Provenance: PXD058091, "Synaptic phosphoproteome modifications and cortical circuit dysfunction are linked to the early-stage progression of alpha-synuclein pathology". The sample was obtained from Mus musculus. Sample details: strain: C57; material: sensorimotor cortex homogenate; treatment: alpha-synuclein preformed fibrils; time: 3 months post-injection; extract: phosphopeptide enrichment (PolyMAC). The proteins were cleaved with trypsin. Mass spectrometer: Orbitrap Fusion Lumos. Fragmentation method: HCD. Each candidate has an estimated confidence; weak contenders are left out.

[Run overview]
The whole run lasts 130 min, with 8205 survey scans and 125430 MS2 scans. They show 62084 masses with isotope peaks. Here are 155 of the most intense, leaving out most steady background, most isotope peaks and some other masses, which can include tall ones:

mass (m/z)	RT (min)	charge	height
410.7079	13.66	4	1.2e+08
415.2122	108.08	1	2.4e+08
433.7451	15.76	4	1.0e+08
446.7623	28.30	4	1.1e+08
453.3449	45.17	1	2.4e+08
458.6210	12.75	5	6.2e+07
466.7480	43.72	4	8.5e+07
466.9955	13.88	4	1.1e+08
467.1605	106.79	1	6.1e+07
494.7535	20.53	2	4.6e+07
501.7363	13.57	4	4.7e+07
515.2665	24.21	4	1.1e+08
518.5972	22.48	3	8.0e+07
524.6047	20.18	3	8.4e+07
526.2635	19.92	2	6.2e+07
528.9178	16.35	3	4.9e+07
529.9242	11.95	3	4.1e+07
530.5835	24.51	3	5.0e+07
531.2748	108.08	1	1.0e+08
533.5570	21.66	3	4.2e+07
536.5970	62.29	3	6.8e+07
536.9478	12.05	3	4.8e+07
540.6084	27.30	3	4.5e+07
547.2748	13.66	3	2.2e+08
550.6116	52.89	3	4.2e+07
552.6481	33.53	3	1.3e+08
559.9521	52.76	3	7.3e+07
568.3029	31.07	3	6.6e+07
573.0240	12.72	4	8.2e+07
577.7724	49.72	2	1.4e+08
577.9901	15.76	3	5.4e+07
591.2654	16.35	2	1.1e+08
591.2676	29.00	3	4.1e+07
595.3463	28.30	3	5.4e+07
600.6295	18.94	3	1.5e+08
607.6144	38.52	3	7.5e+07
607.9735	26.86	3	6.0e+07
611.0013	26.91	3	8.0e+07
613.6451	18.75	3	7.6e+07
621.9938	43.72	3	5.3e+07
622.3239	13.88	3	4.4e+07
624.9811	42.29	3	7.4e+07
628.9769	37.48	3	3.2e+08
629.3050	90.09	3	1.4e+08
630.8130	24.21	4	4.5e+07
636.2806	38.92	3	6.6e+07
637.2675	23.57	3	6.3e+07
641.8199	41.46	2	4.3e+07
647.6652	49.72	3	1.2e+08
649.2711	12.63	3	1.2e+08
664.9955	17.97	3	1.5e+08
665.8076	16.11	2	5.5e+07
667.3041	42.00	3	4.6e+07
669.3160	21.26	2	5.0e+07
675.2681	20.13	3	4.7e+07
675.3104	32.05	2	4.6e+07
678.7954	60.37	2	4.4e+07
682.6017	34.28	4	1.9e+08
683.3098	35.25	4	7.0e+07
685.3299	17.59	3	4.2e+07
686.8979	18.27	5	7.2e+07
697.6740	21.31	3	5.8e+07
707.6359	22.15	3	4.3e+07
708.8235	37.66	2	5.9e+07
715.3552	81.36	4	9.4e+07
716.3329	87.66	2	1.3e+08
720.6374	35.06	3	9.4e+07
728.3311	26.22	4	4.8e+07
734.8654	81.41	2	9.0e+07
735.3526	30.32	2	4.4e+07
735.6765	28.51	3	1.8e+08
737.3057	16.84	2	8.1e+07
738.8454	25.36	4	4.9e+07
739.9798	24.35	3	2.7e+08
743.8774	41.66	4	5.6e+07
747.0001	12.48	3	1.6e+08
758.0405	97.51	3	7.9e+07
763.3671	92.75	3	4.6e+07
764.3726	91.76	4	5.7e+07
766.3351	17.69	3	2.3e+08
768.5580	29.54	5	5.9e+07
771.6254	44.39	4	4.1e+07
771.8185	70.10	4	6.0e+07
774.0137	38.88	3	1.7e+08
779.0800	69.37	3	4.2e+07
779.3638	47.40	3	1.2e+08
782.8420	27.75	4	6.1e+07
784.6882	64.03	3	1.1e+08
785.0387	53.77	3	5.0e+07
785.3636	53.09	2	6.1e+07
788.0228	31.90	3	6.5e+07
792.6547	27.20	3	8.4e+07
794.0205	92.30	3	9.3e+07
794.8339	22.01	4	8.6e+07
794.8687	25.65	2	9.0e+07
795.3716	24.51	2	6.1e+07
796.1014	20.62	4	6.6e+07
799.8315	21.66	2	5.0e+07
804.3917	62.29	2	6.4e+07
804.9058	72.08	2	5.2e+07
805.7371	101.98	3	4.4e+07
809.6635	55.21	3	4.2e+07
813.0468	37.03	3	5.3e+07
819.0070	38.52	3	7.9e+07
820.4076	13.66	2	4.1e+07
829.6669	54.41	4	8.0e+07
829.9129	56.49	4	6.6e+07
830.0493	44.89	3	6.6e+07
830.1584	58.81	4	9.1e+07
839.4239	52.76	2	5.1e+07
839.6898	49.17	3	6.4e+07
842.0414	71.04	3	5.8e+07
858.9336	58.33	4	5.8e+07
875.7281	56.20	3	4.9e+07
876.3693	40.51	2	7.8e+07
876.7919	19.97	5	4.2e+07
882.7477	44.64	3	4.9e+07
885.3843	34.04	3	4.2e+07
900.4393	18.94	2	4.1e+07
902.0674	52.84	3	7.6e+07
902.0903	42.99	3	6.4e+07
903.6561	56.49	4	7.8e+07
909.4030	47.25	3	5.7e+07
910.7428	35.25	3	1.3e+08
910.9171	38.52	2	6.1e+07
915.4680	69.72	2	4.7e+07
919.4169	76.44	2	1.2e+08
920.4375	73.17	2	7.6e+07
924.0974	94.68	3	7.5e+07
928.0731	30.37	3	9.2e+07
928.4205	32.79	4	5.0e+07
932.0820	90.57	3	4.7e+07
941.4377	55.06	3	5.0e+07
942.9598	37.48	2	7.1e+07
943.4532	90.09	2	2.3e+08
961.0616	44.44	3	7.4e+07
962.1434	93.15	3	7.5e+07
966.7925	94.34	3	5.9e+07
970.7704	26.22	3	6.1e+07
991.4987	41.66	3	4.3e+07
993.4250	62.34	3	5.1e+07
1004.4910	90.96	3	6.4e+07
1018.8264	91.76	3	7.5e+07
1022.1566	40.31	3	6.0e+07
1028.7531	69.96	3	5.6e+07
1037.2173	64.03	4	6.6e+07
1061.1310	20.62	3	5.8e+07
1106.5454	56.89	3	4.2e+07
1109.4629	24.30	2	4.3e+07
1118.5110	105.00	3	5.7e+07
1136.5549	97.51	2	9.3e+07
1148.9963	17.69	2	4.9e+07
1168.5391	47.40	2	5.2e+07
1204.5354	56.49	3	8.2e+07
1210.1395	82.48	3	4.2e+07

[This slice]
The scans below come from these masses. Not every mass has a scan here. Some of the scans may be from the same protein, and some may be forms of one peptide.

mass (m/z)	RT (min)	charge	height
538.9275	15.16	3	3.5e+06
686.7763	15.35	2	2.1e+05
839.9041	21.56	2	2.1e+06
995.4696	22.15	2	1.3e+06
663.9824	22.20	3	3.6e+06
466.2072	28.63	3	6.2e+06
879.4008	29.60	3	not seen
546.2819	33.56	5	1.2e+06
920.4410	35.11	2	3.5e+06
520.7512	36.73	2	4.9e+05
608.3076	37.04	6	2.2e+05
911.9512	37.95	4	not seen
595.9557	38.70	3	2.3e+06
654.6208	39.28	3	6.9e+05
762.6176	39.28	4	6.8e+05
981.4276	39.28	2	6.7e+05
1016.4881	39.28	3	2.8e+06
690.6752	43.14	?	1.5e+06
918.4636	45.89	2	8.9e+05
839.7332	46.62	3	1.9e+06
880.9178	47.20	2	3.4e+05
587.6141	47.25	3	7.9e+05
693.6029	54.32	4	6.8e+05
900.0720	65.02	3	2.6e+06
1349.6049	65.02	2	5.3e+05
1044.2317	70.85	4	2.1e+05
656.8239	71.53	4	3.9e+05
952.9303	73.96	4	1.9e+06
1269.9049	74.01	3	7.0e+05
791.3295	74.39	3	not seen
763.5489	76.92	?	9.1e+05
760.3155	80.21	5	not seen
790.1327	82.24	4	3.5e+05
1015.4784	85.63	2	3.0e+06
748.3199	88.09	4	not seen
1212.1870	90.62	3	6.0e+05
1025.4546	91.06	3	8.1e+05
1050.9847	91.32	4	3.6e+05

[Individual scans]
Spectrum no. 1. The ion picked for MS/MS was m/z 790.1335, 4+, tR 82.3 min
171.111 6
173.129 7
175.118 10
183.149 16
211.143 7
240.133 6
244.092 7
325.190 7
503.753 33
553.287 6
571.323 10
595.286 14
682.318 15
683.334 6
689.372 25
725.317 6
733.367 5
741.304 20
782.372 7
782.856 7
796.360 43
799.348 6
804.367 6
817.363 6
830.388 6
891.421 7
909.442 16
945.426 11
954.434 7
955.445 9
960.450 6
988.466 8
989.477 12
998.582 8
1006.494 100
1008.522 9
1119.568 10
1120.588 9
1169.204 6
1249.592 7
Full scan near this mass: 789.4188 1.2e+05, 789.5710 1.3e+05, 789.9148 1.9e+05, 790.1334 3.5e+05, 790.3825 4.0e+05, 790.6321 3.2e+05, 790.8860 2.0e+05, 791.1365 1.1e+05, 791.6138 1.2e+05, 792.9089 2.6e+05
Shortlist:
- SKAPGS(+79.97)PVSSLSADQASSSTLLPLNSGEFSR: tentative
- S(+79.97)KAPGSPVSSLSADQASSSTLLPLNSGEFSR: speculative
Too few site-determining ions to place the modification firmly.
Peak labels under the best match:
- 175.118: y_1
- 183.149: int(LP-CO)
- 211.143: int(LP)
- 244.092: int(DQ)
- 325.190: int(PLN)
- 503.753: y_9^2+
- 595.286: y_5
- 682.318: y_6
- 733.367: b_16-H3PO4^2+
- 796.360: y_7
- 804.367: b_8
- 817.363: b_17-NH3^2+
- 909.442: y_8
- 954.434: b_20-H2O^2+
- 989.477: y_9-NH3
- 1006.494: y_9
- 1119.568: y_10
- 1249.592: b_13

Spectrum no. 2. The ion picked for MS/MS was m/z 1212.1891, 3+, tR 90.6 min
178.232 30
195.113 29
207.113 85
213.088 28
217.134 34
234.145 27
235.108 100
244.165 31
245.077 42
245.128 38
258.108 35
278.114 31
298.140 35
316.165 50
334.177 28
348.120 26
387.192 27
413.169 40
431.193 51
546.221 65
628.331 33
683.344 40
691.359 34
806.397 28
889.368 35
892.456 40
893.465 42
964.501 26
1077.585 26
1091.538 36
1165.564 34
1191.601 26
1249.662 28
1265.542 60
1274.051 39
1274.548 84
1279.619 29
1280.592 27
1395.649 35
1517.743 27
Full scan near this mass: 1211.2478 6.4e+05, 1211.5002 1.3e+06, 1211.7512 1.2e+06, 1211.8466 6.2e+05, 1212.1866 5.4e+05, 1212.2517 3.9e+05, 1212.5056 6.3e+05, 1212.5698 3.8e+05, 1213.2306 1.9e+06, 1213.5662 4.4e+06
Shortlist:
- SFVES(+79.97)VDEIPFADDVEDTYDDKTEDSSLQEK picked at isotope +2: tentative
Peak labels:
- 207.113: a_2
- 235.108: b_2
- 316.165: b_3-H2O
- 334.177: b_3
- 387.192: y_3-NH3
- 431.193: int(PFAD)
- 546.221: int(PFADD)
- 691.359: y_6
- 806.397: y_7
- 1265.542: y_22-NH3^2+
- 1274.051: y_22^2+
- 1274.548: y_22^2+ M+1
- 1279.619: y_11

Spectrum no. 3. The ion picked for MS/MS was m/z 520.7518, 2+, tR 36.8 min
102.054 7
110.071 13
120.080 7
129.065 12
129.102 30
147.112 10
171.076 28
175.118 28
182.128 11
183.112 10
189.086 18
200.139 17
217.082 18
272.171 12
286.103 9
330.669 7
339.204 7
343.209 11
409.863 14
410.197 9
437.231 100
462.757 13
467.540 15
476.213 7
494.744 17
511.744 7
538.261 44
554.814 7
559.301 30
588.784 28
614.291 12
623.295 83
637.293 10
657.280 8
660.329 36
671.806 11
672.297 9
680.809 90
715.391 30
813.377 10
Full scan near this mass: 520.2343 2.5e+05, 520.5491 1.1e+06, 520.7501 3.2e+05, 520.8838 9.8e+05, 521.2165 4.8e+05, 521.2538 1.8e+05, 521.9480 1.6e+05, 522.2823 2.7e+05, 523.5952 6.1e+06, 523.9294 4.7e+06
Shortlist:
- QVGVFS(+79.97)PAR: fair
Peak labels:
- 120.080: imm F
- 175.118: y_1
- 200.139: a_2
- 343.209: y_3
- 511.744: precursor-H2O^2+
- 559.301: y_5-H3PO4
- 657.280: y_5
- 715.391: y_7-H3PO4
- 813.377: y_7

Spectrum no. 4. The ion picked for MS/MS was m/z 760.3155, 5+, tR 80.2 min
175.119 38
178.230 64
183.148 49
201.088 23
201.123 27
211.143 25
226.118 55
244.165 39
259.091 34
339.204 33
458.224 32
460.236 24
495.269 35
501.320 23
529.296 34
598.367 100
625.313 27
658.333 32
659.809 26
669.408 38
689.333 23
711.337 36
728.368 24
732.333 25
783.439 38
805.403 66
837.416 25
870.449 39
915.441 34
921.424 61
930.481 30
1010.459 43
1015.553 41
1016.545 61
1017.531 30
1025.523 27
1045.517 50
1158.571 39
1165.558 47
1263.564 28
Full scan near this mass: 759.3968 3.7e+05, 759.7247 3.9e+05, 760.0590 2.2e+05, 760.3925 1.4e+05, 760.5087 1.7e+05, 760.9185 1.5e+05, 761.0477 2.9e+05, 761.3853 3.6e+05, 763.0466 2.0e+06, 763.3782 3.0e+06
Shortlist:
- GVNFAEEPMRS(+79.97)DS(+79.97)EN(+0.98)GEEEEAAEAGAFNAPVINR: speculative
- GVNFAEEPMRS(+79.97)DS(+79.97)ENGEEEEAAEAGAFNAPVINR picked at isotope +1: speculative
- GVN(+0.98)FAEEPMRS(+79.97)DS(+79.97)ENGEEEEAAEAGAFNAPVINR: speculative
Deamidation and a 13C precursor both add about 1 Da.
Peak labels under the best match:
- 175.119: y_1
- 501.320: y_4
- 598.367: y_5
- 669.408: y_6
- 783.439: y_7

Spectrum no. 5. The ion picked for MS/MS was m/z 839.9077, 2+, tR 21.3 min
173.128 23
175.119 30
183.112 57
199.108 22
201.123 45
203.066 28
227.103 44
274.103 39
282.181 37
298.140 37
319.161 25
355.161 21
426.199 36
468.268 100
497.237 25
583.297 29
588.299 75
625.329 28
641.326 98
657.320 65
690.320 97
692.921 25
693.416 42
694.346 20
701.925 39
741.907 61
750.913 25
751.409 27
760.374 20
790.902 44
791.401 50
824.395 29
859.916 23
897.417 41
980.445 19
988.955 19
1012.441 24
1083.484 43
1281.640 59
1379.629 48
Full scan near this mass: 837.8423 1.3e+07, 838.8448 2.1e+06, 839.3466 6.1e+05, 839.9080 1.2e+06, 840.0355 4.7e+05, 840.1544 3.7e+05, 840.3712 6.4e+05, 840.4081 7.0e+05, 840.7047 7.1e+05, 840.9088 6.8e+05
Shortlist:
- VTVPEAQAKS(+79.97)PTAGDK: good
Peak labels:
- 173.128: a_2
- 183.112: b_2-H2O
- 201.123: b_2
- 282.181: b_3-H2O
- 298.140: int(PEA)
- 319.161: y_3
- 426.199: int(PEAQ)
- 497.237: int(PEAQA)
- 588.299: y_6
- 625.329: int(PEAQAK)
- 641.326: y_13-H3PO4^2+
- 657.320: y_7-H3PO4
- 690.320: y_13^2+
- 1281.640: y_13-H3PO4
- 1379.629: y_13

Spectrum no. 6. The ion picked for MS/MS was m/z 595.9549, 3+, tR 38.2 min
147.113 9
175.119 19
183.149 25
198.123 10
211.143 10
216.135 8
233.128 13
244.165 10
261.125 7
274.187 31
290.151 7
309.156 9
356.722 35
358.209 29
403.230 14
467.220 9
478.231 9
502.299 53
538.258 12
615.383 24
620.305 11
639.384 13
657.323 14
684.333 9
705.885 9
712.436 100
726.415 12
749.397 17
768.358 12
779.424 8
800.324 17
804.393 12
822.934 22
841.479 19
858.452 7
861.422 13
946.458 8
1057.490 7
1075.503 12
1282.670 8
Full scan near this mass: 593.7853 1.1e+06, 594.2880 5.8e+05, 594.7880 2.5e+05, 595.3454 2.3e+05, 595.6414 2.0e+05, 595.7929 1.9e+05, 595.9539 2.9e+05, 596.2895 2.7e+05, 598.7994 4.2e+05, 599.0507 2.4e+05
Shortlist:
- KSSSSS(+79.97)GVPYSPAIPNK: speculative
- KSSSS(+79.97)SGVPYSPAIPNK: speculative
- KSSS(+79.97)SSGVPYSPAIPNK: speculative
- KSS(+79.97)SSSGVPYSPAIPNK: speculative
Too few site-determining ions to place the modification firmly.
Peak labels under the best match:
- 147.113: y_1
- 198.123: b_2-H2O
- 216.135: b_2
- 358.209: y_3
- 639.384: y_6
- 726.415: y_7
- 800.324: b_8

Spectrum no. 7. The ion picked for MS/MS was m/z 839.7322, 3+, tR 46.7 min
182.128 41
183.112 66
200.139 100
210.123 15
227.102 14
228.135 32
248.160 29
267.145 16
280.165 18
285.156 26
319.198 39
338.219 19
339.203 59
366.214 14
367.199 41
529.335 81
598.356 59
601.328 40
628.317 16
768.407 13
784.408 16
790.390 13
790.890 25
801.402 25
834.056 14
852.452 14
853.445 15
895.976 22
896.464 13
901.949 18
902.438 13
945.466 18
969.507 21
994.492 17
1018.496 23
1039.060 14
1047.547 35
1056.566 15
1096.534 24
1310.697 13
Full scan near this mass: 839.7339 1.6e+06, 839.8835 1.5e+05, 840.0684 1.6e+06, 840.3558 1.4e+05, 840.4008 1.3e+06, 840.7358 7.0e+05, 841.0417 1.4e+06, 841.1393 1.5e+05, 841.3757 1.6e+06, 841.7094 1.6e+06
Shortlist:
- QVGVFSPARS(+79.97)PGTEEAKS(+79.97)PLATK: tentative
- QVGVFS(+79.97)PARSPGTEEAKS(+79.97)PLATK: speculative
Too few site-determining ions to place the modification firmly.
Peak labels under the best match:
- 200.139: a_2
- 210.123: b_2-H2O
- 228.135: b_2
- 248.160: y_2
- 267.145: b_3-H2O
- 285.156: b_3
- 319.198: y_3
- 366.214: b_4-H2O
- 367.199: b_4-NH3
- 529.335: y_5
- 598.356: y_6-H3PO4
- 768.407: b_8-H2O
- 834.056: precursor-NH3^3+
- 1018.496: y_19-H3PO4^2+
- 1096.534: y_21-H3PO4^2+
- 1310.697: y_13-H3PO4

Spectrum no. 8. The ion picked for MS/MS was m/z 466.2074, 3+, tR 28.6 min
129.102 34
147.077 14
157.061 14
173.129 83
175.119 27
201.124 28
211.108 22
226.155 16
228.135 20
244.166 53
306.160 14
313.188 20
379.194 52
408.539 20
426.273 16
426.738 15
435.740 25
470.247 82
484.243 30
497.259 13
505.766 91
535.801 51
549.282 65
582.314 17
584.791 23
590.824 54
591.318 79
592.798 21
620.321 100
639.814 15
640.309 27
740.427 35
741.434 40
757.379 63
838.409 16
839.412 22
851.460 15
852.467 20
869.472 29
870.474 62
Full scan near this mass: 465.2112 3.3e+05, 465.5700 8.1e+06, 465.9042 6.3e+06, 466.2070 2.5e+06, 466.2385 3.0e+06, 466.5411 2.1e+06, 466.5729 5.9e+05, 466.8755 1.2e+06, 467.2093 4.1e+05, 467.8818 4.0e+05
Shortlist:
- GGSSAS(+79.97)LHNSLMR: firm
Peak labels:
- 173.129: int(SL-CO)
- 175.119: y_1
- 201.124: int(SL)
- 306.160: y_2
- 379.194: y_6^2+
- 435.740: y_7^2+
- 470.247: y_8-H3PO4^2+
- 505.766: y_9-H3PO4^2+
- 549.282: y_10-H3PO4^2+
- 592.798: y_11-H3PO4^2+
- 620.321: y_5
- 757.379: y_6

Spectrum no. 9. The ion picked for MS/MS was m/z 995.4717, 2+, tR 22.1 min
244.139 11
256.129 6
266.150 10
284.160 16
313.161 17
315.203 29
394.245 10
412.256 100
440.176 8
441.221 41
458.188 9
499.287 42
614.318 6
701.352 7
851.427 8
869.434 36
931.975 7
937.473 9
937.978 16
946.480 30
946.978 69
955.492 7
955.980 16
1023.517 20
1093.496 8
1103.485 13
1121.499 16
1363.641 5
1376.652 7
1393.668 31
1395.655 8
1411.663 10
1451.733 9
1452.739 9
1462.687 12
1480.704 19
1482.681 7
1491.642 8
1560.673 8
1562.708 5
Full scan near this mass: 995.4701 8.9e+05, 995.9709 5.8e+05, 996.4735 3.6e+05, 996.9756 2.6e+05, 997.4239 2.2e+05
Shortlist:
- RSS(+79.97)QPSPTTVPASDSPPAK: good
- RS(+79.97)SQPSPTTVPASDSPPAK: speculative
Too few site-determining ions to place the modification firmly.
Peak labels under the best match:
- 244.139: b_2
- 256.129: int(PAS)
- 266.150: int(PPA)
- 313.161: b_3-H3PO4
- 315.203: y_3
- 394.245: y_4-H2O
- 412.256: y_4
- 441.221: b_4-H3PO4
- 458.188: int(PASDS)
- 499.287: y_5
- 614.318: y_6
- 701.352: y_7
- 851.427: y_9-H2O
- 869.434: y_9
- 946.480: precursor-H3PO4^2+
- 1023.517: b_10-H3PO4
- 1093.496: a_10
- 1103.485: b_10-H2O
- 1121.499: b_10
- 1393.668: b_14-H3PO4
- 1451.733: y_15
- 1452.739: y_15 M+1
- 1480.704: b_15-H3PO4
- 1491.642: b_14
- 1560.673: b_15-H2O

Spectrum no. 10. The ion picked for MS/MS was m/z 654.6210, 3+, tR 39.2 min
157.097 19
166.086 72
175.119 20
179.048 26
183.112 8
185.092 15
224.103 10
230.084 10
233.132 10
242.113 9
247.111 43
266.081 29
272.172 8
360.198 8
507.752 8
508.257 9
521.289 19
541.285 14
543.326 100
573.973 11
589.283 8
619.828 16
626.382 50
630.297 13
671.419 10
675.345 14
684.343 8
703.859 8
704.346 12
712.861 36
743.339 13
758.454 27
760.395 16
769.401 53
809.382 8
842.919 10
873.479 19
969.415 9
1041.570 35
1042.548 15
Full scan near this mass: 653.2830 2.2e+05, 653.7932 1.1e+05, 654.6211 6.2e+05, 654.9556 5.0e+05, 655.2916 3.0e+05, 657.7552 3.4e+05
Shortlist:
- VM(+15.99)LGET(+79.97)NPADS(+79.97)KPGTIR: good
Peak labels:
- 175.119: y_1
- 183.112: b_2-CH4SO
- 247.111: b_2
- 360.198: b_3
- 543.326: y_5
- 671.419: y_6
- 743.339: b_7-H3PO4
- 809.382: y_15-H3PO4^2+

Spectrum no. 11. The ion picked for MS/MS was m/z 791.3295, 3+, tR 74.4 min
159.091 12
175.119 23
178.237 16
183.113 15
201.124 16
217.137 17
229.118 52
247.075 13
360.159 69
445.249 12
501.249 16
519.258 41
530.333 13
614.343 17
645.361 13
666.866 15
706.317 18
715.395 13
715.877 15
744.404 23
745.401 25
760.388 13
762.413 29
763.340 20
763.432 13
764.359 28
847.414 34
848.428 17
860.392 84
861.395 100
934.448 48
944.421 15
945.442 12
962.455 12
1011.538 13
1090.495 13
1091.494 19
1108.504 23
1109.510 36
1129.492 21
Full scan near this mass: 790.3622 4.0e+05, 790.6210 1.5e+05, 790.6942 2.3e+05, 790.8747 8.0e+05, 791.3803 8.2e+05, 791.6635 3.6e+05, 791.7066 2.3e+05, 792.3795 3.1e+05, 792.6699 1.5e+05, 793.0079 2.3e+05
Shortlist:
- RQLS(+79.97)FSEDS(+79.97)DLSSDDILER: fair
- RQLSFS(+79.97)EDS(+79.97)DLSSDDILER: speculative
- RQLS(+79.97)FS(+79.97)EDSDLSSDDILER: speculative
Too few site-determining ions to place the modification firmly.
Peak labels under the best match:
- 175.119: y_1
- 530.333: y_4
- 614.343: b_5-H3PO4
- 645.361: y_5
- 760.388: y_6
- 847.414: y_7
- 934.448: y_8
- 945.442: b_8-H3PO4

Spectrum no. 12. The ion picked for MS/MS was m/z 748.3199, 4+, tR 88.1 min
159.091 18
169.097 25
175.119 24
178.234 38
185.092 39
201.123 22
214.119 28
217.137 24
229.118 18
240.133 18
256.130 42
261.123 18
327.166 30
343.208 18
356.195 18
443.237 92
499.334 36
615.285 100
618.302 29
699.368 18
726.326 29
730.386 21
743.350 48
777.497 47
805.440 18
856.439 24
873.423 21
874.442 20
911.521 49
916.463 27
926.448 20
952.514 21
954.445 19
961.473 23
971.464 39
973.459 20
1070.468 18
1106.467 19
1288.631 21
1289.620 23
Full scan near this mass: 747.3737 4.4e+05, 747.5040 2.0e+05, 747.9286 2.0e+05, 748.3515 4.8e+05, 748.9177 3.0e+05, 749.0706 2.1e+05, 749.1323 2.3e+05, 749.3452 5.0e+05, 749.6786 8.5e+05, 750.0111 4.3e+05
Shortlist:
- (+42.01)-AAAAAAAAAAGDSDS(+79.97)WDADTFSMEDPVRK: tentative
- (+42.01)-AAAAAAAAAAGDS(+79.97)DSWDADTFSMEDPVRK: speculative
- (+42.01)-AAAAAAAAAAGDSDSWDADT(+79.97)FSMEDPVRK: speculative
Too few site-determining ions to place the modification firmly.
Peak labels under the best match:
- 159.091: imm W
- 185.092: b_2
- 214.119: int(AAA)
- 256.130: b_3
- 327.166: b_4
- 499.334: y_4
- 856.439: y_7-H2O
- 874.442: y_7
- 961.473: y_8

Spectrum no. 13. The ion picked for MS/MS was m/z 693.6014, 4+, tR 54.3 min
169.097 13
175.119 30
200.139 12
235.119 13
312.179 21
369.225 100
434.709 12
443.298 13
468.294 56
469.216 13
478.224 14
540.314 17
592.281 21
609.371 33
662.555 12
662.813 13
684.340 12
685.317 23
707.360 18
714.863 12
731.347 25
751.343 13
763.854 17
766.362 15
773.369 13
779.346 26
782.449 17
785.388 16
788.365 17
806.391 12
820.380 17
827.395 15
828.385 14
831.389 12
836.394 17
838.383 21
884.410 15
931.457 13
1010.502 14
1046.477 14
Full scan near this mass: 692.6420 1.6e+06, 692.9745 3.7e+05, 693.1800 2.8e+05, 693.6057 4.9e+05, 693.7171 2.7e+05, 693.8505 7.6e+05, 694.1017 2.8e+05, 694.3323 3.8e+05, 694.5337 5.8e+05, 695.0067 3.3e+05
Shortlist:
- AVSS(+79.97)PPTSPRPGSAATISSSASNIVPPR: speculative
- AVSSPPTS(+79.97)PRPGSAATISSSASNIVPPR: speculative
- AVS(+79.97)SPPTSPRPGSAATISSSASNIVPPR: speculative
Too few site-determining ions to place the modification firmly.
Peak labels under the best match:
- 175.119: y_1
- 369.225: y_3
- 468.294: y_4
- 763.854: b_16-H2O^2+
- 782.449: y_7
- 806.391: b_9-H3PO4
- 820.380: b_17-H2O^2+

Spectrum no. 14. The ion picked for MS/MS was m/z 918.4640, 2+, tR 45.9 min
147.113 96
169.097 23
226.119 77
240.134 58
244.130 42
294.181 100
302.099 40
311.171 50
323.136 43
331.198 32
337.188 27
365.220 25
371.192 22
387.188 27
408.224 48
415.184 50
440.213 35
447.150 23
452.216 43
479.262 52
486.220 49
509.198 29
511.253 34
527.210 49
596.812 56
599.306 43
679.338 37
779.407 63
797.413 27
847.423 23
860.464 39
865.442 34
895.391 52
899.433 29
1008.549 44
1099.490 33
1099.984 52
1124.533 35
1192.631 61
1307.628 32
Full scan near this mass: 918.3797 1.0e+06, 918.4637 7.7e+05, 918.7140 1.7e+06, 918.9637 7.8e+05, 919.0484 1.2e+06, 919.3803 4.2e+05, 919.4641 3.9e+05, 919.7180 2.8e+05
Shortlist:
- LDGELAITKPNVSS(+79.97)PSK: tentative
- LDGELAITKPNVS(+79.97)SPSK: tentative
Too few site-determining ions to place the modification firmly.
Peak labels under the best match:
- 147.113: y_1
- 331.198: y_3
- 387.188: a_4
- 415.184: b_4
- 599.306: b_6
- 797.413: y_8-H3PO4
- 895.391: y_8
- 1124.533: y_10

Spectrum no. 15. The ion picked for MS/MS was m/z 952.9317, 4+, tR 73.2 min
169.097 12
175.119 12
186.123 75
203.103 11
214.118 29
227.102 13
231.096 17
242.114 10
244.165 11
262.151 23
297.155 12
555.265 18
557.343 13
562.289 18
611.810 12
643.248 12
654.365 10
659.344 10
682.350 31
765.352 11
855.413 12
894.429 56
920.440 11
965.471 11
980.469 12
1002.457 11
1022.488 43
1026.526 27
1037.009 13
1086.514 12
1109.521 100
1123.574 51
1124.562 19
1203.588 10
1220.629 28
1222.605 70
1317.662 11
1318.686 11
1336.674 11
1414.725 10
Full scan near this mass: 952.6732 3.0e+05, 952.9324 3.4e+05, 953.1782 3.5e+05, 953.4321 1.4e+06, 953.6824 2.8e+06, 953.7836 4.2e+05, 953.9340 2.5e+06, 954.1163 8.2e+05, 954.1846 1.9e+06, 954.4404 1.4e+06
Shortlist: none found

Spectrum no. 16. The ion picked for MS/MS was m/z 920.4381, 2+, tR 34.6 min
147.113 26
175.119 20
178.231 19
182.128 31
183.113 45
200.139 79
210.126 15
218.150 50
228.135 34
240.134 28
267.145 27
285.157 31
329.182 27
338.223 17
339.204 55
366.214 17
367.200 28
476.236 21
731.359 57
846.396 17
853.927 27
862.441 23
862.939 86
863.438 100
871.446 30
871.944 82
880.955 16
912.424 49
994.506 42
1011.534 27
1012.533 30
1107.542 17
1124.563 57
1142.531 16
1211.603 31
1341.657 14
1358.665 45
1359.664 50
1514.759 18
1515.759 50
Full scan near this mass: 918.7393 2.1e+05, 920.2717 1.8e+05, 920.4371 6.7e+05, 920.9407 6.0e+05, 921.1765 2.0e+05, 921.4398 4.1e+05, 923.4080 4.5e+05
Shortlist:
- QVGVFSPARS(+79.97)PGTEEAK: firm
Peak labels:
- 147.113: y_1
- 200.139: a_2
- 210.126: b_2-H2O
- 218.150: y_2
- 228.135: b_2
- 267.145: b_3-H2O
- 285.157: b_3
- 329.182: y_3-H2O
- 366.214: b_4-H2O
- 367.200: b_4-NH3
- 476.236: y_4
- 731.359: y_7
- 871.446: precursor-H3PO4^2+
- 1011.534: b_10-H3PO4
- 1012.533: b_10-H3PO4 M+1
- 1124.563: y_11-H3PO4
- 1211.603: y_12-H3PO4
- 1358.665: y_13-H3PO4
- 1359.664: y_13-H3PO4 M+1
- 1514.759: y_15-H3PO4

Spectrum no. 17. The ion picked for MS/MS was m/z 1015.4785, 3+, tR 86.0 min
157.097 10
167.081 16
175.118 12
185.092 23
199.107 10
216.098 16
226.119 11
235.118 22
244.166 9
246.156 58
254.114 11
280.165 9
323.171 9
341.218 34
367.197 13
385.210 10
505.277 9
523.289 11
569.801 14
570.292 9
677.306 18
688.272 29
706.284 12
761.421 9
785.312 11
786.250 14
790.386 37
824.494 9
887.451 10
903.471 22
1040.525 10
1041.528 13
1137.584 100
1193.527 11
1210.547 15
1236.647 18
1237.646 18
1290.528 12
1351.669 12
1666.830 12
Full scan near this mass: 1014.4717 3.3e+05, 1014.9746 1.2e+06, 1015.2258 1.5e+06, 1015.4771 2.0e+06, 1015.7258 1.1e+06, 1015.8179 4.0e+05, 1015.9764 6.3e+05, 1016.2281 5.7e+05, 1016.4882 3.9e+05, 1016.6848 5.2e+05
Shortlist: unidentified

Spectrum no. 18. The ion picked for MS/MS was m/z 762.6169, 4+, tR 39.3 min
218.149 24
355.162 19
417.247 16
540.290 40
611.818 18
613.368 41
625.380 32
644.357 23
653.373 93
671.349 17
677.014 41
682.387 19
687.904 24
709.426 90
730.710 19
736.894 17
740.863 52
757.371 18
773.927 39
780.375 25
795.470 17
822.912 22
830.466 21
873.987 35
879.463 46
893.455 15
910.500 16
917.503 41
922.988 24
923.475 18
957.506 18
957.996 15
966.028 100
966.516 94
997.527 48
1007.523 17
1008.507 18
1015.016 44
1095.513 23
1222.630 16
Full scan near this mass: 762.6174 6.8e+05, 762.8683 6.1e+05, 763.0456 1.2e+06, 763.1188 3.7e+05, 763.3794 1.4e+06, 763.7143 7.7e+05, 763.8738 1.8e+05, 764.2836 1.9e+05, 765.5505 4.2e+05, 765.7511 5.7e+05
Shortlist:
- ARPSQLPEQSSSAQQNGSVSDIS(+79.97)PVQAAK: good
Peak labels:
- 218.149: y_2
- 355.162: int(PEQ)
- 417.247: y_4
- 540.290: b_5
- 613.368: y_6
- 625.380: a_6
- 653.373: b_6
- 682.387: y_7-H3PO4
- 780.375: y_7
- 795.470: y_8-H3PO4
- 879.463: b_8
- 893.455: y_8
- 910.500: y_9-H3PO4
- 997.527: y_10-H3PO4
- 1007.523: b_9
- 1095.513: y_10

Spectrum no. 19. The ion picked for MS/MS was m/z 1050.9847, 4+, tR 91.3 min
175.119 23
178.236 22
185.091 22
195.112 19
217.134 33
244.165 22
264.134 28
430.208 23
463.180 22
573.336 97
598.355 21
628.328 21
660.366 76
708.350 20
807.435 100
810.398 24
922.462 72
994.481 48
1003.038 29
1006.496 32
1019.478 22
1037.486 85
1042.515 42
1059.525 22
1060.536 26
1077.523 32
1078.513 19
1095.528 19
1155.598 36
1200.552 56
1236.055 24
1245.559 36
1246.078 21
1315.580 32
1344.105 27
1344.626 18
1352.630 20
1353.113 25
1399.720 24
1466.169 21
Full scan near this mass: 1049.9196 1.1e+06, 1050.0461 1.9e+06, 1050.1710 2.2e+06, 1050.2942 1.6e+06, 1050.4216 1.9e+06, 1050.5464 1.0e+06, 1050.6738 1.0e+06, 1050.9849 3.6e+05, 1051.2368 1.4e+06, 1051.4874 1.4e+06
Shortlist:
- VKEFGISPSDIPFSQGGGSRPDLS(+79.97)PSYDYDDFSPSITR: speculative
- VKEFGIS(+79.97)PSDIPFSQGGGSRPDLSPSYDYDDFSPSITR: speculative
- VKEFGISPSDIPFSQGGGS(+79.97)RPDLSPSYDYDDFSPSITR: speculative
- VKEFGISPSDIPFSQGGGSRPDLSPS(+79.97)YDYDDFSPSITR: speculative
Too few site-determining ions to place the modification firmly.
Peak labels under the best match:
- 175.119: y_1
- 185.091: int(SP)
- 463.180: int(PSYD)
- 573.336: y_5
- 660.366: y_6
- 807.435: y_7
- 922.462: y_8
- 1019.478: y_9-H2O
- 1037.486: y_9
- 1042.515: b_10-H2O
- 1060.536: b_10
- 1155.598: b_11-H2O
- 1200.552: y_10
- 1236.055: y_23-H3PO4^2+
- 1315.580: y_11
- 1399.720: b_13-H2O

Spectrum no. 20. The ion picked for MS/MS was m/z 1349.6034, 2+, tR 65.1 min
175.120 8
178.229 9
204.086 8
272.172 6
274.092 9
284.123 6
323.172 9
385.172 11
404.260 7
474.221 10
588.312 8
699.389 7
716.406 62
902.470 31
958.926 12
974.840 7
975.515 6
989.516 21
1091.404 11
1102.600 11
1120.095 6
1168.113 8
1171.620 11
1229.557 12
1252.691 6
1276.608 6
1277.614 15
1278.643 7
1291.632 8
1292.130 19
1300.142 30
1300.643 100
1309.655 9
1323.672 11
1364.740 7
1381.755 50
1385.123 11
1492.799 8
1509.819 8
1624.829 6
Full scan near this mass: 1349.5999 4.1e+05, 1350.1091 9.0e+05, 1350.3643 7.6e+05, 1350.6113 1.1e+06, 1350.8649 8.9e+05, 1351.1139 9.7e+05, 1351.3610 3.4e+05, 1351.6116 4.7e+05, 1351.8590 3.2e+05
Shortlist:
- ATETAEEEDDQPLS(+79.97)LSWPTNTRK: good
Peak labels:
- 284.123: b_3-H2O
- 385.172: b_4-H2O
- 404.260: y_3
- 474.221: b_5
- 699.389: y_6-NH3
- 716.406: y_6
- 989.516: y_8
- 1091.404: b_10
- 1102.600: y_9
- 1171.620: y_10-H3PO4
- 1381.755: y_12-H3PO4
- 1509.819: y_13-H3PO4
- 1624.829: y_14-H3PO4

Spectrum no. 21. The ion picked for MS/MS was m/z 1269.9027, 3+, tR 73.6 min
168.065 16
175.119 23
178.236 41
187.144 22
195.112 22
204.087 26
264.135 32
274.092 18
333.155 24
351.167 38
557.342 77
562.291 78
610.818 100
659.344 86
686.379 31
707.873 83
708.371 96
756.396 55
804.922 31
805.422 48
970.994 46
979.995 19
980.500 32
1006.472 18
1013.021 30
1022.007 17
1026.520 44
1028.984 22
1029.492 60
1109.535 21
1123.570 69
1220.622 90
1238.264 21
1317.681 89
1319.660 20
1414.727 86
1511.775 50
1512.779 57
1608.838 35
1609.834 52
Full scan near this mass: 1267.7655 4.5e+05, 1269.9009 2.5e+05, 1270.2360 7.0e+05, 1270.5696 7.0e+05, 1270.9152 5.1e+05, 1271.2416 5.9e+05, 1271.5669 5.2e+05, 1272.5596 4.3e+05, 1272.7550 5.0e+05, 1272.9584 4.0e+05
Shortlist:
- T(+79.97)LGSQSFNTSDSTMLTPPSS(+79.97)PPPPPPPNEEPATLR: speculative
- TLGSQS(+79.97)FNTSDSTMLTPPSS(+79.97)PPPPPPPNEEPATLR: speculative
- TLGS(+79.97)QSFNTSDSTMLTPPSS(+79.97)PPPPPPPNEEPATLR: speculative
- TLGSQSFNTSDSTMLT(+79.97)PPSS(+79.97)PPPPPPPNEEPATLR: speculative
Too few site-determining ions to place the modification firmly.
Peak labels under the best match:
- 175.119: y_1
- 195.112: int(PP)
- 557.342: y_5
- 562.291: y_10^2+
- 610.818: y_11^2+
- 659.344: y_12^2+
- 686.379: y_6
- 707.873: y_13^2+
- 708.371: y_13^2+ M+1
- 756.396: y_14^2+
- 804.922: y_15^2+
- 805.422: y_15^2+ M+1
- 979.995: y_19-H3PO4^2+
- 980.500: y_19-H3PO4^2+ M+1
- 1026.520: y_9
- 1028.984: y_19^2+
- 1123.570: y_10
- 1220.622: y_11
- 1317.681: y_12
- 1414.727: y_13
- 1511.775: y_14
- 1512.779: y_14 M+1
- 1608.838: y_15
- 1609.834: y_15 M+1

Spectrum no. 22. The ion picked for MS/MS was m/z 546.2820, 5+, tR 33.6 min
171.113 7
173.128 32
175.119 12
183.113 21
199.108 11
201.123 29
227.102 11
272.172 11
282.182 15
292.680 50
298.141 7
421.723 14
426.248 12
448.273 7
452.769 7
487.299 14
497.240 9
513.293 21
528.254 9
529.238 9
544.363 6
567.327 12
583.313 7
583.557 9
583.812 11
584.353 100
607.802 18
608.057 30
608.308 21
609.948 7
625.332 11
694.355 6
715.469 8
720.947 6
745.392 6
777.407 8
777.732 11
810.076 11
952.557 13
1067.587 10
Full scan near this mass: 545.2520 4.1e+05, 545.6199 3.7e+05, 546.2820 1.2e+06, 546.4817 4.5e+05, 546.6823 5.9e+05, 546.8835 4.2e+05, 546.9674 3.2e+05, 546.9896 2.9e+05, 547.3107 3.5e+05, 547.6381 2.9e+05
Shortlist:
- VTVPEAQAKS(+79.97)PTAGDKDGPTLPSKPR: fair
- VTVPEAQAKSPT(+79.97)AGDKDGPTLPSKPR: speculative
Too few site-determining ions to place the modification firmly.
Peak labels under the best match:
- 171.113: int(PT-CO)
- 173.128: a_2
- 175.119: y_1
- 183.113: b_2-H2O
- 199.108: int(PT)
- 201.123: b_2
- 227.102: int(PE)
- 272.172: y_2
- 282.182: b_3-H2O
- 292.680: y_5^2+
- 298.141: int(PEA)
- 448.273: y_8^2+
- 487.299: y_4
- 567.327: y_5-NH3
- 584.353: y_5
- 625.332: int(PEAQAK)
- 810.076: y_23^3+
- 952.557: y_9
- 1067.587: y_10

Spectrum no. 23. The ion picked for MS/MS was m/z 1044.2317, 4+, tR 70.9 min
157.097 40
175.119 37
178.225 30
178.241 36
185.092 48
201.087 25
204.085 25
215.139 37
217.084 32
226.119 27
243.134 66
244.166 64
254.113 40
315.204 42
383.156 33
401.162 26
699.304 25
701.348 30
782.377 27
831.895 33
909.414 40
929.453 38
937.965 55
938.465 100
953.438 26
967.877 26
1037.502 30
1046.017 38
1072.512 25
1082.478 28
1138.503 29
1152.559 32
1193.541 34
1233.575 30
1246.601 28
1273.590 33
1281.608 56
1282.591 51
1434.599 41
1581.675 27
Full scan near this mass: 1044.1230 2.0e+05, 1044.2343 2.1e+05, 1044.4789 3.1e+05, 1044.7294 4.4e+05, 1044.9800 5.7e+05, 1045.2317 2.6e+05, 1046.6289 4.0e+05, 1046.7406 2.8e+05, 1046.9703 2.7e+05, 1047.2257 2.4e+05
Shortlist:
- IELPNSTSTEVEMT(+79.97)PSSEASEPVQNGNLSHNIEAADAPK: tentative
Peak labels:
- 215.139: a_2
- 243.134: b_2
- 244.166: y_2
- 315.204: y_3
- 701.348: y_7
- 929.453: y_18-NH3^2+
- 937.965: y_18^2+
- 938.465: y_18^2+ M+1
- 1037.502: y_20-NH3^2+
- 1046.017: y_20^2+
- 1072.512: b_10
- 1152.559: y_11
- 1281.608: y_25^2+

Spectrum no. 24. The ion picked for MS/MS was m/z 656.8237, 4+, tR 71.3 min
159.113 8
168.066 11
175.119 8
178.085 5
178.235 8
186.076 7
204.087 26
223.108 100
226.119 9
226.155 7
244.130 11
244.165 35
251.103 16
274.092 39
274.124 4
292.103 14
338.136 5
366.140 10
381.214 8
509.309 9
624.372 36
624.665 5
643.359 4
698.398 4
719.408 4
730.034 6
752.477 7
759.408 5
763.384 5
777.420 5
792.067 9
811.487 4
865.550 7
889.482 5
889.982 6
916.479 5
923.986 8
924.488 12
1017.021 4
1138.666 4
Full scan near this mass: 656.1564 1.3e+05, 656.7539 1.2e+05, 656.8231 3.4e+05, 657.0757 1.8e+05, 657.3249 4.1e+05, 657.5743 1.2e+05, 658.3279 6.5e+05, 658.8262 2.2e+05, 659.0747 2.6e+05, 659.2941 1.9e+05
Shortlist:
- SYSVDKS(+79.97)PQDEGLC(+57.02)LLKPPSVPK: firm
Peak labels:
- 223.108: a_2
- 226.119: int(PQ)
- 226.155: y_2-H2O
- 244.130: int(DK)
- 244.165: y_2
- 251.103: b_2
- 274.124: int(LC(+57.02))
- 338.136: b_3
- 381.214: int(PPSV)
- 509.309: y_5-H2O
- 624.372: y_6
- 719.408: y_13^2+
- 730.034: y_19^3+
- 752.477: y_7
- 792.067: y_21^3+
- 865.550: y_8
- 889.482: y_16^2+
- 889.982: y_16^2+ M+1
- 923.986: y_17-H3PO4^2+
- 924.488: y_17-H3PO4^2+ M+1
- 1138.666: y_10

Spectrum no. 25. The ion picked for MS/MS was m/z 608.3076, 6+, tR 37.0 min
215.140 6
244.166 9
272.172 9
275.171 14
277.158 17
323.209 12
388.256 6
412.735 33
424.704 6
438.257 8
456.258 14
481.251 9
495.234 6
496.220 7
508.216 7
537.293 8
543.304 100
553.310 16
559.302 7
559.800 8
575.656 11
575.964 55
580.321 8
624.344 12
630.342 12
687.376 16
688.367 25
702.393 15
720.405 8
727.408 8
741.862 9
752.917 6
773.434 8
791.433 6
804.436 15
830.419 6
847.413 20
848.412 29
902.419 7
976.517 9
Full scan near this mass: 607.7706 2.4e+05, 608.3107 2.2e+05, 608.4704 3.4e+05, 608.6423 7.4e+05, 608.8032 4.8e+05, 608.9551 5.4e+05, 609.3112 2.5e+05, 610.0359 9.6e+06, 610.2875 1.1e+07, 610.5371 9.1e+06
Shortlist:
- ARPSS(+79.97)PSTTWHRPASPC(+57.02)PSPGPGHALPPKPPSPR: speculative
- ARPSSPSTTWHRPAS(+79.97)PC(+57.02)PSPGPGHALPPKPPSPR: speculative
- ARPS(+79.97)SPSTTWHRPASPC(+57.02)PSPGPGHALPPKPPSPR: speculative
- ARPSSPSTTWHRPASPC(+57.02)PS(+79.97)PGPGHALPPKPPSPR: speculative
Too few site-determining ions to place the modification firmly.
Peak labels under the best match:
- 272.172: y_2
- 277.158: y_5^2+
- 438.257: y_8^2+
- 456.258: y_4
- 481.251: b_5-H3PO4
- 553.310: y_5
- 752.917: y_15^2+

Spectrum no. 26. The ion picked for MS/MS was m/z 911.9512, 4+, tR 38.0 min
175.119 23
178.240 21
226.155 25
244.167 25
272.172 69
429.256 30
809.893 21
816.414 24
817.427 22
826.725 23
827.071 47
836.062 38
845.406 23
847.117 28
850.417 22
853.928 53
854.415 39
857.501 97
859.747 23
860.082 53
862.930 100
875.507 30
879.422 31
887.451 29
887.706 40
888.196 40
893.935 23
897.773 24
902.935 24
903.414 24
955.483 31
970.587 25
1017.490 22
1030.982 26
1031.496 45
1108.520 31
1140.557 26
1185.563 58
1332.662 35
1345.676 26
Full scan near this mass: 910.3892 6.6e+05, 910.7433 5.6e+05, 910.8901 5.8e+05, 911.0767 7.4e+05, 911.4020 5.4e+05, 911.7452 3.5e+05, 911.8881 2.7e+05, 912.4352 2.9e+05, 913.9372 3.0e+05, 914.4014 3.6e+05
Shortlist:
- ARPSSPSTTWHRPASPC(+57.02)PSPGPGHALPPKPPS(+79.97)PR: tentative
Peak labels:
- 175.119: y_1
- 272.172: y_2
- 429.256: y_8-H3PO4^2+
- 836.062: b_24^3+
- 850.417: b_16-NH3^2+
- 857.501: y_8-H3PO4
- 859.747: b_25^3+
- 860.082: b_25^3+ M+1
- 887.451: precursor-H3PO4^4+
- 887.706: precursor-H3PO4^4+ M+1
- 955.483: y_8
- 970.587: y_9-H3PO4
- 1030.982: b_19^2+
- 1345.676: b_26^2+

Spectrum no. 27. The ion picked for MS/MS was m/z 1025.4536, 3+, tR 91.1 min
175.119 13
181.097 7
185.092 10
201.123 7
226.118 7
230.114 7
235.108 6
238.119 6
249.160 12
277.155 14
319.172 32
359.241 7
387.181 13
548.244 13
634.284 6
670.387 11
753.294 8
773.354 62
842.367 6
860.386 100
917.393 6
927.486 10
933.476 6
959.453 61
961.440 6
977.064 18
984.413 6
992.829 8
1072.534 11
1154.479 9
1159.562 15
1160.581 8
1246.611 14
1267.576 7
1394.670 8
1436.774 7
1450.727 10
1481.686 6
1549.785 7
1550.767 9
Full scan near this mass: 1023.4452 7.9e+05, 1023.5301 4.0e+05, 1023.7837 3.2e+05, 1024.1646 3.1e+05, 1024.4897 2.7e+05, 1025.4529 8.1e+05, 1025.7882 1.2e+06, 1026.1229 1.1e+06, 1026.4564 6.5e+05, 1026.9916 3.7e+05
Shortlist:
- IYIDS(+79.97)PTNTS(+79.97)ISAASFSSLVSPQGGDGSR: tentative
- IYIDS(+79.97)PTNT(+79.97)SISAASFSSLVSPQGGDGSR: speculative
- IYIDS(+79.97)PT(+79.97)NTSISAASFSSLVSPQGGDGSR: speculative
- IYIDS(+79.97)PTNTSISAAS(+79.97)FSSLVSPQGGDGSR: speculative
Too few site-determining ions to place the modification firmly.
Peak labels under the best match:
- 175.119: y_1
- 185.092: int(SP)
- 201.123: int(IS)
- 226.118: int(PQ)
- 230.114: int(SAA)
- 235.108: int(SF)
- 249.160: a_2
- 277.155: b_2
- 319.172: y_3
- 387.181: y_8^2+
- 548.244: y_6
- 773.354: y_8
- 842.367: y_9-H2O
- 860.386: y_9
- 959.453: y_10
- 984.413: b_8
- 1072.534: y_11
- 1154.479: b_10-H3PO4
- 1159.562: y_12
- 1246.611: y_13
- 1267.576: b_11-H3PO4

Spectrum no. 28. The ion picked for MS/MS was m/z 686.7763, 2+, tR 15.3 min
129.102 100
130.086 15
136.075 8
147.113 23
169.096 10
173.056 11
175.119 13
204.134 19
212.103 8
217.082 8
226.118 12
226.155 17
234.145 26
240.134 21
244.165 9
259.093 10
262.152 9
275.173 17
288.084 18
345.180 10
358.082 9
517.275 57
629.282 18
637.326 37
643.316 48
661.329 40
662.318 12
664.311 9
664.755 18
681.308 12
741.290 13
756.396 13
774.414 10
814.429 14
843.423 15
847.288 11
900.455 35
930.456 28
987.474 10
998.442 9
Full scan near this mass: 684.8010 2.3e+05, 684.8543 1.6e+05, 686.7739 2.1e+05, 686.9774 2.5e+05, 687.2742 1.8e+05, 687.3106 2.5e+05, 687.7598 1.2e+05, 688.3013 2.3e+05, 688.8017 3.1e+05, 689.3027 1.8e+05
Shortlist:
- DGDSGSLGS(+79.97)PSASR: fair
- DGDSGS(+79.97)LGSPSASR: speculative
Too few site-determining ions to place the modification firmly.
Peak labels under the best match:
- 173.056: b_2
- 175.119: y_1
- 262.152: y_2
- 288.084: b_3
- 345.180: int(SGSL)
- 517.275: y_5
- 643.316: y_7-H3PO4
- 741.290: y_7
- 756.396: y_8-H3PO4
- 843.423: y_9-H3PO4
- 900.455: y_10-H3PO4
- 987.474: y_11-H3PO4
- 998.442: y_10

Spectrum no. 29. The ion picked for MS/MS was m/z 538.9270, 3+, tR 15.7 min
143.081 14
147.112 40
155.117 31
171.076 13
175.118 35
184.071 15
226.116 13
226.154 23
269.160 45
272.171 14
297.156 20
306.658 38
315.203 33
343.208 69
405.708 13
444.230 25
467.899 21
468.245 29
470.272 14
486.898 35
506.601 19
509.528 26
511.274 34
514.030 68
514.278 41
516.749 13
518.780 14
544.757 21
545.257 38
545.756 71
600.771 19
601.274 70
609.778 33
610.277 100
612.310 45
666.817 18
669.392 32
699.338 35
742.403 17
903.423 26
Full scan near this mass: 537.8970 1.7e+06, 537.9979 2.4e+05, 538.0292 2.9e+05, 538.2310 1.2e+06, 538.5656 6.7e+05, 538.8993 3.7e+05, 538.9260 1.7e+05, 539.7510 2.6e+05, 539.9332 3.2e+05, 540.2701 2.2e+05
Shortlist:
- RATDAPSEFGKVT(+79.97)R: fair
- RATDAPS(+79.97)EFGKVTR: speculative
Too few site-determining ions to place the modification firmly.
Peak labels under the best match:
- 175.118: y_1
- 306.658: b_6^2+
- 516.749: b_10^2+
- 612.310: b_6
- 699.338: b_7

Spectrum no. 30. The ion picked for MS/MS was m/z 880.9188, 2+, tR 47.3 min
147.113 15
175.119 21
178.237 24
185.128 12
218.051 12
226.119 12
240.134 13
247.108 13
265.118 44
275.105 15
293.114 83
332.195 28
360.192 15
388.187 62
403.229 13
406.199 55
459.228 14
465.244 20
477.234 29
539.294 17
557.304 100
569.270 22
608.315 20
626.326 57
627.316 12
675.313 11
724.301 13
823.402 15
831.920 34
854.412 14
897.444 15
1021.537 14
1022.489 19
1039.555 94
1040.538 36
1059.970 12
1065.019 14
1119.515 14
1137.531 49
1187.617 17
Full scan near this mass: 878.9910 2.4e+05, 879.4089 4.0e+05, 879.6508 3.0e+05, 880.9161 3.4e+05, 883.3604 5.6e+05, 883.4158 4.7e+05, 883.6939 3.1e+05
Shortlist:
- EYLAFPTSKS(+79.97)PGAGQK: firm
Peak labels:
- 147.113: y_1
- 185.128: int(LA)
- 226.119: int(PGA)
- 265.118: a_2
- 275.105: b_2-H2O
- 293.114: b_2
- 332.195: y_3
- 388.187: b_3-H2O
- 403.229: y_4
- 406.199: b_3
- 459.228: b_4-H2O
- 477.234: b_4
- 557.304: y_6
- 569.270: y_11^2+
- 626.326: y_7-H3PO4
- 724.301: y_7
- 1039.555: y_11-H3PO4
- 1119.515: y_11-H2O
- 1137.531: y_11

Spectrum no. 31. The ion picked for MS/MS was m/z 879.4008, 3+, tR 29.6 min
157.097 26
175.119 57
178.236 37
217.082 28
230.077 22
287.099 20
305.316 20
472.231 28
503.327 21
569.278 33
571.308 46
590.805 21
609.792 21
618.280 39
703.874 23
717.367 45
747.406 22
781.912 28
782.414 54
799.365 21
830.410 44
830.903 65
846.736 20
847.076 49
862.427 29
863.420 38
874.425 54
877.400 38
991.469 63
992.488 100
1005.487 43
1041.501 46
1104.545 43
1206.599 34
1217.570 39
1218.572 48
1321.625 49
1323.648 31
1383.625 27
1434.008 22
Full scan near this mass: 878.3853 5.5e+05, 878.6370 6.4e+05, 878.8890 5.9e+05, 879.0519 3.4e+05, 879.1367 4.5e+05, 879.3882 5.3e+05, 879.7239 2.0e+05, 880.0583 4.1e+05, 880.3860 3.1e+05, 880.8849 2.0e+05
Shortlist:
- RNEAFVC(+57.02)KPDPSPPS(+79.97)PSEEEKR: good
Peak labels:
- 175.119: y_1
- 472.231: y_8-H3PO4^2+
- 569.278: y_10-H3PO4^2+
- 717.367: b_6
- 846.736: precursor-H3PO4^3+
- 847.076: precursor-H3PO4^3+ M+1
- 874.425: y_7
- 877.400: b_7
- 1005.487: b_8
- 1217.570: b_10
- 1218.572: b_10 M+1
- 1321.625: y_12-H3PO4

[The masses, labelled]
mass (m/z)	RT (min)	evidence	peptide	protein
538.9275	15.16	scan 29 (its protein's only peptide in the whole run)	RATDAPSEFGKVT(+79.97)R (site uncertain)	Gpr84 (rests on one peptide)
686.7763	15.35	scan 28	DGDSGSLGS(+79.97)PSASR (site uncertain)	Smpd3
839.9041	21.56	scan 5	VTVPEAQAKS(+79.97)PTAGDK	Slc24a2
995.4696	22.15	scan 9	RSS(+79.97)QPSPTTVPASDSPPAK (site uncertain)	Map7d1
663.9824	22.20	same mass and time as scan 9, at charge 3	RSS(+79.97)QPSPTTVPASDSPPAK (site uncertain)	Map7d1
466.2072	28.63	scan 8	GGSSAS(+79.97)LHNSLMR	Slc24a2
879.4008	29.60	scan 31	RNEAFVC(+57.02)KPDPSPPS(+79.97)PSEEEKR	Scrib
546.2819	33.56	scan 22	VTVPEAQAKS(+79.97)PTAGDKDGPTLPSKPR (site uncertain)	Slc24a2
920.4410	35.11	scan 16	QVGVFSPARS(+79.97)PGTEEAK	Mical3
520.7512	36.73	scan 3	QVGVFS(+79.97)PAR (uncertain)	Mical3, if the peptide is right
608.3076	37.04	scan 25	ARPSS(+79.97)PSTTWHRPASPC(+57.02)PSPGPGHALPPKPPSPR (only a guess)	Map7d1, if the peptide is right
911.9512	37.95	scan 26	ARPSSPSTTWHRPASPC(+57.02)PSPGPGHALPPKPPS(+79.97)PR (uncertain)	Map7d1, if the peptide is right
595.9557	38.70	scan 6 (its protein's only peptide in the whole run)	KSSSSS(+79.97)GVPYSPAIPNK (only a guess)	Exoc7, if the peptide is right (rests on one peptide)
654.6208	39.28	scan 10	VM(+15.99)LGET(+79.97)NPADS(+79.97)KPGTIR	Nme1 (or a close relative)
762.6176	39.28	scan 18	ARPSQLPEQSSSAQQNGSVSDIS(+79.97)PVQAAK	Kif2a (or a close relative)
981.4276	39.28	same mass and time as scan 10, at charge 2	VM(+15.99)LGET(+79.97)NPADS(+79.97)KPGTIR	Nme1 (or a close relative)
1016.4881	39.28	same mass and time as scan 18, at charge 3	ARPSQLPEQSSSAQQNGSVSDIS(+79.97)PVQAAK	Kif2a (or a close relative)
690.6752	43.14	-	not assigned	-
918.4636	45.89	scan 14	LDGELAITKPNVSS(+79.97)PSK (site uncertain)	Ehbp1
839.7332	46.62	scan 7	QVGVFSPARS(+79.97)PGTEEAKS(+79.97)PLATK (site uncertain)	Mical3
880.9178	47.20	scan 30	EYLAFPTSKS(+79.97)PGAGQK	Smpd3
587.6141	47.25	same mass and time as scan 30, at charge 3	EYLAFPTSKS(+79.97)PGAGQK	Smpd3
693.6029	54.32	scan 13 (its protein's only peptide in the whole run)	AVSS(+79.97)PPTSPRPGSAATISSSASNIVPPR (only a guess)	Srp72, if the peptide is right (rests on one peptide)
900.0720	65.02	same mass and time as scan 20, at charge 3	ATETAEEEDDQPLS(+79.97)LSWPTNTRK	Slc24a2
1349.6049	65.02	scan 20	ATETAEEEDDQPLS(+79.97)LSWPTNTRK	Slc24a2
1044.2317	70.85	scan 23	IELPNSTSTEVEMT(+79.97)PSSEASEPVQNGNLSHNIEAADAPK (only a guess)	Slc24a2, if the peptide is right
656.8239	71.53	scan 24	SYSVDKS(+79.97)PQDEGLC(+57.02)LLKPPSVPK	Mical3
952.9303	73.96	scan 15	not assigned	-
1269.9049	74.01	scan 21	T(+79.97)LGSQSFNTSDSTMLTPPSS(+79.97)PPPPPPPNEEPATLR (only a guess)	Mical3, if the peptide is right
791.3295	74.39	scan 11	RQLS(+79.97)FSEDS(+79.97)DLSSDDILER (site uncertain)	Mical3
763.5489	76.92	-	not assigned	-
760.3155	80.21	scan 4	GVNFAEEPMRS(+79.97)DS(+79.97)EN(+0.98)GEEEEAAEAGAFNAPVINR (only a guess)	Prkar2b, if the peptide is right
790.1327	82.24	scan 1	SKAPGS(+79.97)PVSSLSADQASSSTLLPLNSGEFSR (site uncertain)	Aspscr1
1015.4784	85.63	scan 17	not assigned	-
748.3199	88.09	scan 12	(+42.01)-AAAAAAAAAAGDSDS(+79.97)WDADTFSMEDPVRK (site uncertain)	Eif3j1 (or a close relative)
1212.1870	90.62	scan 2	SFVES(+79.97)VDEIPFADDVEDTYDDKTEDSSLQEK picked at isotope +2 (only a guess)	Mical3, if the peptide is right
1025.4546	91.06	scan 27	IYIDS(+79.97)PTNTS(+79.97)ISAASFSSLVSPQGGDGSR (only a guess)	Smpd3, if the peptide is right
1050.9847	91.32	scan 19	VKEFGISPSDIPFSQGGGSRPDLS(+79.97)PSYDYDDFSPSITR (site uncertain)	Kif2a

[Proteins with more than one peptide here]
- Scans 5, 8, 20 and 22: 4 peptides of Sodium/potassium/calcium exchanger 2 (Slc24a2, Q8BUN9). These scans cover residues 303-328, 332-344 and 452-474 of its 666 residues. Scan 23 may belong here too.
- Scans 7, 11, 16 and 24: 4 peptides of [F-actin]-monooxygenase MICAL3 (Mical3, Q8CJ19). These scans cover residues 1162-1184, 1363-1385 and 1780-1798 of its 1993 residues. Scans 2, 3 and 21 may belong here too.
- Scans 18 and 19: 2 peptides of Isoform 1 of Kinesin-like protein KIF2A (Kif2a, P28740-1). These scans cover residues 90-118 and 522-559 of its 716 residues. 1 of the peptides could also come from a close relative.
- Scans 28 and 30: 2 peptides of Sphingomyelin phosphodiesterase 3 (Smpd3, Q9JJY3). These scans cover residues 284-297 and 578-593 of its 655 residues. Scan 27 may belong here too.